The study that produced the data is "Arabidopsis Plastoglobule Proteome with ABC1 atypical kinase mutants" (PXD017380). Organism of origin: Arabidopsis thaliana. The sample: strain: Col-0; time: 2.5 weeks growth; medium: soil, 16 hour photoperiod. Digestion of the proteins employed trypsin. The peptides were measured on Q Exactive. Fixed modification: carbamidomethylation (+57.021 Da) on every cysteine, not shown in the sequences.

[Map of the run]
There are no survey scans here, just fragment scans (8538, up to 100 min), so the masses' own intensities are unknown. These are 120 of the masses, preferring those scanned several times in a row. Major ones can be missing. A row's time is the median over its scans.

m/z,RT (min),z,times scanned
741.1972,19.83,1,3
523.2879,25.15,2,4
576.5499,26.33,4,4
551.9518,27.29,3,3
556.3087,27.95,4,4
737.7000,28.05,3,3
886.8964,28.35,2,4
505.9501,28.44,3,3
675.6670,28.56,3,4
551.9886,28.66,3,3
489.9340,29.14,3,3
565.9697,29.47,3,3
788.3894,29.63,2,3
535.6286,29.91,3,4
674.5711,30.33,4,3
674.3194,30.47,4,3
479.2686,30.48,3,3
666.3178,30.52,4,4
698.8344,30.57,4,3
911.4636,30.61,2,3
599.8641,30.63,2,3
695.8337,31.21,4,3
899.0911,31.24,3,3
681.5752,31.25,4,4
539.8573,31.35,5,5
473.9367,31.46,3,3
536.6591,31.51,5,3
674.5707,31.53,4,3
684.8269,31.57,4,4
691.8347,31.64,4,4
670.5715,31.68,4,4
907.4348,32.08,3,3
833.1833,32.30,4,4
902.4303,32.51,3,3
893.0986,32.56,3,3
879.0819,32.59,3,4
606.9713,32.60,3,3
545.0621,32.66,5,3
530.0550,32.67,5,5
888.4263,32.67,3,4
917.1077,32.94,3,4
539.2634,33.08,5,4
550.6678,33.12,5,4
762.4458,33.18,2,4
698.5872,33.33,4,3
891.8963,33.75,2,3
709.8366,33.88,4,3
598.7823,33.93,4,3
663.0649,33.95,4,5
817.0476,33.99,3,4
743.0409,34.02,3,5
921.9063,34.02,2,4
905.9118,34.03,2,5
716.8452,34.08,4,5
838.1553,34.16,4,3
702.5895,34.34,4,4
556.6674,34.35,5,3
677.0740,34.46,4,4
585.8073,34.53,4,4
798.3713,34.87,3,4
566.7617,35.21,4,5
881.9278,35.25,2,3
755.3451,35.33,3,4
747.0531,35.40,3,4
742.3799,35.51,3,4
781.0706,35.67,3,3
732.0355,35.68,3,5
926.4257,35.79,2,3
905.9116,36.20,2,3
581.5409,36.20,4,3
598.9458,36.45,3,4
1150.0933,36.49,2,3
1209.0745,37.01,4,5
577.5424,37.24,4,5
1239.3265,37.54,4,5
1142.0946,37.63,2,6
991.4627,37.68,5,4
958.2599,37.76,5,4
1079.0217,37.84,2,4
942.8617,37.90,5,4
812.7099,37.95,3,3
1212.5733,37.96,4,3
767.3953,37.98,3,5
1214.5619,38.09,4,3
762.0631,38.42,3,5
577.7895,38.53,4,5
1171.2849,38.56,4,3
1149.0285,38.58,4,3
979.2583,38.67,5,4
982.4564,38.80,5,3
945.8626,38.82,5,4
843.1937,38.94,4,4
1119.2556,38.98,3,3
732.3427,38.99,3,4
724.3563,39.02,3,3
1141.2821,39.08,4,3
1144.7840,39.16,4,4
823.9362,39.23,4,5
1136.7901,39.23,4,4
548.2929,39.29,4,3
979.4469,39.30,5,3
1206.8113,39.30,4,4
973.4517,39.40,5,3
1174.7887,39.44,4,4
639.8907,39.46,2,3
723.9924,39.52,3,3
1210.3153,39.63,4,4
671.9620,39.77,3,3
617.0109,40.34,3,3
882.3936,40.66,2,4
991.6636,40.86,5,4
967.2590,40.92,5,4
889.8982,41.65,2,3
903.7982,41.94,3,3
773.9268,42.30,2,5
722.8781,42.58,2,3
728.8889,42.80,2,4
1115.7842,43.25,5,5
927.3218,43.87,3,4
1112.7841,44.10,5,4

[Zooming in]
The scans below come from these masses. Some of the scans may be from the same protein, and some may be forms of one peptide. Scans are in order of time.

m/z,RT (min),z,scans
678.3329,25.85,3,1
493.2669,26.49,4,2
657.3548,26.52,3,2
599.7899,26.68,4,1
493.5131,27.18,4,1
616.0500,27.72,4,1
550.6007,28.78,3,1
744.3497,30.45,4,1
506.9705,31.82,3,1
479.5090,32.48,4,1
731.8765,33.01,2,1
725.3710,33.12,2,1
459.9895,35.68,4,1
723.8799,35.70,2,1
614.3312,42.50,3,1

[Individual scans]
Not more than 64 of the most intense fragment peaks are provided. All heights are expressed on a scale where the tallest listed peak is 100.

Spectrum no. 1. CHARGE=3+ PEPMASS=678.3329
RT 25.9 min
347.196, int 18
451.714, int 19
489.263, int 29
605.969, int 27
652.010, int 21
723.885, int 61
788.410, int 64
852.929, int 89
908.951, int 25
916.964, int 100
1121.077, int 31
Peptide candidates:
- AEQEESERINSATVAAAEK (good)
Source protein: SAP domain-containing protein (AXX17_At4g45060, A0A178V0X9)
What each peak is: y3 (347.196); y5 (489.263); y14^2 (723.885); y15^2 (788.410); y16^2 (852.929); y17^2 (916.964)

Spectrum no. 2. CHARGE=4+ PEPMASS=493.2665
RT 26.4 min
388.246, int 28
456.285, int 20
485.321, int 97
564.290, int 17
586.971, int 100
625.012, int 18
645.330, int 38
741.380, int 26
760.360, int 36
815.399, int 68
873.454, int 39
Peptide candidates:
- VIKDENGNVKLDCPAIGK (good)
Source protein: Heat shock 70 kDa protein 7, chloroplastic (HSP70-7, Q9LTX9)
What each peak is: b4 (456.285); y6 (645.330); y7 (760.360); y15^2 (815.399); y8 (873.454)

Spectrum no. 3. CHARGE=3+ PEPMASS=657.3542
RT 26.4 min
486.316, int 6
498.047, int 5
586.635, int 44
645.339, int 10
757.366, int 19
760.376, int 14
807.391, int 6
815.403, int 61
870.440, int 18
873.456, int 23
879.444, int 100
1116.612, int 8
The same neutral mass as scan 2, in a different charge state and at about the same time. Shared peaks include scan 2's y6, y7, y8 and y15^2.
Peptide candidates:
- VIKDENGNVKLDCPAIGK (good)
Source protein: Heat shock 70 kDa protein 7, chloroplastic (HSP70-7, Q9LTX9)
What each peak is: y16^3 (586.635); y6 (645.339); y7 (760.376); y15^2 (815.403); b8 (870.440); y8 (873.456); y16^2 (879.444)

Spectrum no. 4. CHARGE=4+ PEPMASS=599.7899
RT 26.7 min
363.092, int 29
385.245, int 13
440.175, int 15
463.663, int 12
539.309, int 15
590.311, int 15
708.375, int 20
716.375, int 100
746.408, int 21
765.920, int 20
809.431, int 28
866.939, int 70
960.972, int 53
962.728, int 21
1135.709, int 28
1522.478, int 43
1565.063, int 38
Peptide candidates:
- SDCISTDSVSNNEKIELKDNK (good)
Source protein: SAP domain-containing protein (AXX17_At4g45060, A0A178V0X9)
What each peak is: b3 (363.092); y12^2 (716.375); y6 (746.408); y13^2 (765.920); y14^2 (809.431); y15^2 (866.939); y17^2 (960.972)

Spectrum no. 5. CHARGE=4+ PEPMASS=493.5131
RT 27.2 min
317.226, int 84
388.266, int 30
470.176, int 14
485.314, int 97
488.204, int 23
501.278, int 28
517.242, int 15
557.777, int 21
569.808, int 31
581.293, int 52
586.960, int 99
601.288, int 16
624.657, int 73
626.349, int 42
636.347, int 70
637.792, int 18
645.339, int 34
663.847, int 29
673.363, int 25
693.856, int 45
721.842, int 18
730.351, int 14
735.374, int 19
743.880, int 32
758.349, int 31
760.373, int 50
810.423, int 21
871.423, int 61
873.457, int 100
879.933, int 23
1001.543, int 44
Relative to scan 3, this peptide measures about 0.98 Da heavier. Shared peaks include scan 3's y6, y7 and y8. Shifted by that mass, divided by the ion's charge: that scan's b8 to 871.423, y16^2 to 879.933, y16^3 to 586.960.
Peptide candidates:
- VIKDEN(deam)GNVKLDCPAIGK (good)
Source protein: Heat shock 70 kDa protein 7, chloroplastic (HSP70-7, Q9LTX9)
What each peak is: y5 (485.314); y9^2 (501.278); int. KLDC (517.242); y16^3 (586.960); y17^3 (624.657); y12^2 (636.347); y6 (645.339); b12^2 (663.847); y13^2 (693.856); y7 (760.373); b8 (871.423); y8 (873.457); y16^2 (879.933); y9 (1001.543)

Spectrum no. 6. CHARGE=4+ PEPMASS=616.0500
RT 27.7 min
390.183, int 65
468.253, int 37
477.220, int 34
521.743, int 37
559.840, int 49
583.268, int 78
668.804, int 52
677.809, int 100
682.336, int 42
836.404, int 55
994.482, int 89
Peptide candidates:
- LADADGKEHVACSIGTGPVDSAYK (good)
Source protein: 2-isopropylmalate synthase 1, chloroplastic (IPMS1, Q9LPR4)
What each peak is: y4 (468.253); y5 (583.268); b13-18^2 (668.804); b13^2 (677.809); y6 (682.336); y8 (836.404); y10 (994.482)

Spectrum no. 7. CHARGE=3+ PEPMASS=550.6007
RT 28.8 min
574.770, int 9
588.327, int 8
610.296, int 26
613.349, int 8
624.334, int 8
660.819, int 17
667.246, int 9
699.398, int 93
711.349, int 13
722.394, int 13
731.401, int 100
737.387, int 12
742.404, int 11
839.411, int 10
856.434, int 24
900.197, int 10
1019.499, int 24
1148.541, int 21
Peptide candidates:
- EVTTAEYNEFYRK (firm)
Source protein: Heat shock protein 90-6, mitochondrial (HSP90-6, F4JFN3)
What each peak is: y8^2 (574.770); y9^2 (610.296); y4 (613.349); y10^2 (660.819); y11^2 (711.349); y6-17 (839.411); y6 (856.434); y7 (1019.499); y8 (1148.541)

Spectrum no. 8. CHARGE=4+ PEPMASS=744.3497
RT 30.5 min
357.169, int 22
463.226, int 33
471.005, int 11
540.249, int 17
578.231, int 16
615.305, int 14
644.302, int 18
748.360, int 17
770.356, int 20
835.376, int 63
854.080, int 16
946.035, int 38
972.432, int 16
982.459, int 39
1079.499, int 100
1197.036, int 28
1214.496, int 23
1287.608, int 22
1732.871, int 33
Peptide candidates:
- DAAVVQVASSEHKSENNEPFSGLDGGDSK (tentative)
Source protein: SAP domain-containing protein (AXX17_At4g45060, A0A178V0X9), if the peptide is right
What each peak is: y11^2 (540.249); y6 (578.231); y8 (748.360); y9 (835.376); y10 (982.459); y11 (1079.499)

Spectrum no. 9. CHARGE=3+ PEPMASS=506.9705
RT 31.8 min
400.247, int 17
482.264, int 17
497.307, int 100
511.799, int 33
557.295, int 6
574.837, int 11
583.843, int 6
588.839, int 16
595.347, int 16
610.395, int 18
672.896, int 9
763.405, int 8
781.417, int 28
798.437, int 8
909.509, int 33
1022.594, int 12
Peptide candidates:
- (pyro)-QLKELGEKIPGPVK (firm)
Source protein: Heat shock 70 kDa protein 7, chloroplastic (HSP70-7, Q9LTX9)
What each peak is: b4 (482.264); y5 (497.307); b9^2 (511.799); y11-18^2 (574.837); y11^2 (583.843); b11^2 (588.839); b5 (595.347); y6 (610.395); b7-18 (763.405); b7 (781.417); b8 (909.509); b9 (1022.594)

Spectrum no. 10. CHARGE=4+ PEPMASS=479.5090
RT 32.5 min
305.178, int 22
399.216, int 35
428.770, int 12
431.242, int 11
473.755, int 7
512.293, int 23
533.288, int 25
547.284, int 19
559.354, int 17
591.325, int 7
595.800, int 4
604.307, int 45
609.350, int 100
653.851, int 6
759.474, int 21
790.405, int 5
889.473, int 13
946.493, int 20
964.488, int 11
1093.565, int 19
Peptide candidates:
- DKFRGWVGFNVPISHR (firm)
Source protein: Starch synthase 1, chloroplastic/amyloplastic (SS1, Q9FNF2)
What each peak is: y5^2 (305.178); y3 (399.216); b8^2 (473.755); y4 (512.293); b9^2 (547.284); b10-17^2 (595.800); b10^2 (604.307); y5 (609.350); b11^2 (653.851); b6 (790.405); b7 (889.473); b8 (946.493); b9 (1093.565)

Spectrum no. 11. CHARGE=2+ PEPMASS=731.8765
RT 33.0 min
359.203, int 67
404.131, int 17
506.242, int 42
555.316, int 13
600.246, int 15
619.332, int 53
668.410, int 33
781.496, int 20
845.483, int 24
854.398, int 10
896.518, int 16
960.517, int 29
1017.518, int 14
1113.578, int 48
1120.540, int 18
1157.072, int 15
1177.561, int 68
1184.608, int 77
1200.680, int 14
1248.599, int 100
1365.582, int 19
Peptide candidates:
- ITAGCDILLM(ox)PSR (firm)
Source protein: Starch synthase 1, chloroplastic/amyloplastic (SS1, Q9FNF2)
What each peak is: y3 (359.203); y4 (506.242); b6-18 (600.246); y5 (619.332); y6-64 (668.410); y7 (845.483); y8-64 (896.518); y8 (960.517); y9 (1120.540); y10 (1177.561); y11-64 (1184.608); y11 (1248.599)

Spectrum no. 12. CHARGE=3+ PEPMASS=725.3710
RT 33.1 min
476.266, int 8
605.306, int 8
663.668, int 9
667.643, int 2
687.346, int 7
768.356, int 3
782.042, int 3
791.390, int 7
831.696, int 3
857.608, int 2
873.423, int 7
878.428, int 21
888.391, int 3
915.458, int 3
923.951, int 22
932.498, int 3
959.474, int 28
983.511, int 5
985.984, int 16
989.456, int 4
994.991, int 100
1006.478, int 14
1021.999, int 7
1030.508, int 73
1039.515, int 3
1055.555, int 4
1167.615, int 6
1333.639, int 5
Peptide candidates:
- LAAATYREYKQSWEGLMR via the M+1 peak (firm)
Source protein: Starch synthase 1, chloroplastic/amyloplastic (SS1, Q9FNF2)
What each peak is: y4 (476.266); y5 (605.306); y6 (791.390); y13^2 (873.423); y7 (878.428); y14^2 (923.951); y15^2 (959.474); y16-18^2 (985.984); y8-17 (989.456); y16^2 (994.991); y8 (1006.478); y17-17^2 (1021.999); y17^2 (1030.508); b9 (1039.515); b10 (1167.615)

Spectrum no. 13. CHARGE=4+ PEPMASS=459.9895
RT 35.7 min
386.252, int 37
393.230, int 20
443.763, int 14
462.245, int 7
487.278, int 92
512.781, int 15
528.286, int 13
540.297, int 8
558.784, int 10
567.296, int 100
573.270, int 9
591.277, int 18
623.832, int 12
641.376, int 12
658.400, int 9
Peptide candidates:
- GKFEELCSDLLDRVR (good)
Source protein: Heat shock 70 kDa protein 7, chloroplastic (HSP70-7, Q9LTX9)
What each peak is: y6^2 (386.252); y7^2 (443.763); b4 (462.245); y8^2 (487.278); y4-17 (528.286); y9-17^2 (558.784); y9^2 (567.296); b5-18 (573.270); b5 (591.277); y10^2 (623.832); y5-17 (641.376); y5 (658.400)

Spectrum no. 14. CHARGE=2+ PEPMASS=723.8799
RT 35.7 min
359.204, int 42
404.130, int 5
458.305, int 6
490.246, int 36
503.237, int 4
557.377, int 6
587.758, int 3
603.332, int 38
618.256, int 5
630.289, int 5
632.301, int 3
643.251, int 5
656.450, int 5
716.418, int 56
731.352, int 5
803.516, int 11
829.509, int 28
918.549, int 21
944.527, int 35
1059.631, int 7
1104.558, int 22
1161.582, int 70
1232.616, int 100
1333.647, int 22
Compared with scan 11, the neutral mass is about 15.99 Da lighter. Shared peaks include scan 11's y3. Moved by the same mass: that scan's y4 to 490.246, y5 to 603.332, y7 to 829.509, y8 to 944.527, y9 to 1104.558.
Peptide candidates:
- ITAGCDILLMPSR (firm)
Source protein: Starch synthase 1, chloroplastic/amyloplastic (SS1, Q9FNF2)
What each peak is: y3 (359.204); y4 (490.246); b5 (503.237); y5 (603.332); b6 (618.256); y6 (716.418); b7 (731.352); y7 (829.509); y8 (944.527); y9 (1104.558); y10 (1161.582); y11 (1232.616); y12 (1333.647)

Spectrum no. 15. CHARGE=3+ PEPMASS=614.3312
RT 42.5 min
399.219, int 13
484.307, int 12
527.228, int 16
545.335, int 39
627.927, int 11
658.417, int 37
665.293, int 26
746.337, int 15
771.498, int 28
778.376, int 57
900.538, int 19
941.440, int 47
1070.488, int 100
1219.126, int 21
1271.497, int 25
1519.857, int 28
Peptide candidates:
- SEREYLYEILGEVIK (good)
Source protein: 2-isopropylmalate synthase 1, chloroplastic (IPMS1, Q9LPR4) (or a close relative)
What each peak is: b8-17^2 (527.228); y5 (545.335); y6 (658.417); b5 (665.293); y7 (771.498); b6 (778.376); y8 (900.538); b7 (941.440); b8 (1070.488)

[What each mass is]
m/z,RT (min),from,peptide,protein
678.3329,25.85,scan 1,AEQEESERINSATVAAAEK,SAP domain-containing protein (A0A178V0X9)
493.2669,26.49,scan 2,VIKDENGNVKLDCPAIGK,HSP70-7
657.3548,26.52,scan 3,VIKDENGNVKLDCPAIGK,HSP70-7
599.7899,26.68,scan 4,SDCISTDSVSNNEKIELKDNK,SAP domain-containing protein (A0A178V0X9)
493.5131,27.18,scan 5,VIKDEN(deam)GNVKLDCPAIGK,HSP70-7
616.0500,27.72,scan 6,LADADGKEHVACSIGTGPVDSAYK,IPMS1
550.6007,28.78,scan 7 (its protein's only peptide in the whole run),EVTTAEYNEFYRK,HSP90-6 (rests on one peptide)
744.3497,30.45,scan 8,DAAVVQVASSEHKSENNEPFSGLDGGDSK (uncertain),"SAP domain-containing protein (A0A178V0X9), if the peptide is right"
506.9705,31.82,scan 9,(pyro)-QLKELGEKIPGPVK,HSP70-7
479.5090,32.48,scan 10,DKFRGWVGFNVPISHR,SS1
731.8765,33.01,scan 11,ITAGCDILLM(ox)PSR,SS1
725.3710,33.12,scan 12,LAAATYREYKQSWEGLMR via the M+1 peak,SS1
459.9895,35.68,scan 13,GKFEELCSDLLDRVR,HSP70-7
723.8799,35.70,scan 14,ITAGCDILLMPSR,SS1
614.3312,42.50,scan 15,SEREYLYEILGEVIK,IPMS1 (or a close relative)

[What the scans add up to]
- Scans 1 and 4: 2 peptides of SAP domain-containing protein (AXX17_At4g45060, A0A178V0X9). These scans cover residues 50-68 and 227-247 of its 635 residues. Scan 8 may belong here too.
- Scans 2, 3, 5, 9 and 13: 3 peptides of Heat shock 70 kDa protein 7, chloroplastic (HSP70-7, Q9LTX9). These scans cover residues 167-184, 374-388 and 620-633 of its 718 residues.
- Scans 6 and 15: 2 peptides of 2-isopropylmalate synthase 1, chloroplastic (IPMS1, Q9LPR4). These scans cover residues 239-253 and 509-532 of its 631 residues. 1 of the peptides could also come from a close relative.
- Scans 10, 11, 12 and 14: 3 peptides of Starch synthase 1, chloroplastic/amyloplastic (SS1, Q9FNF2). These scans cover residues 513-541 and 604-621 of its 652 residues.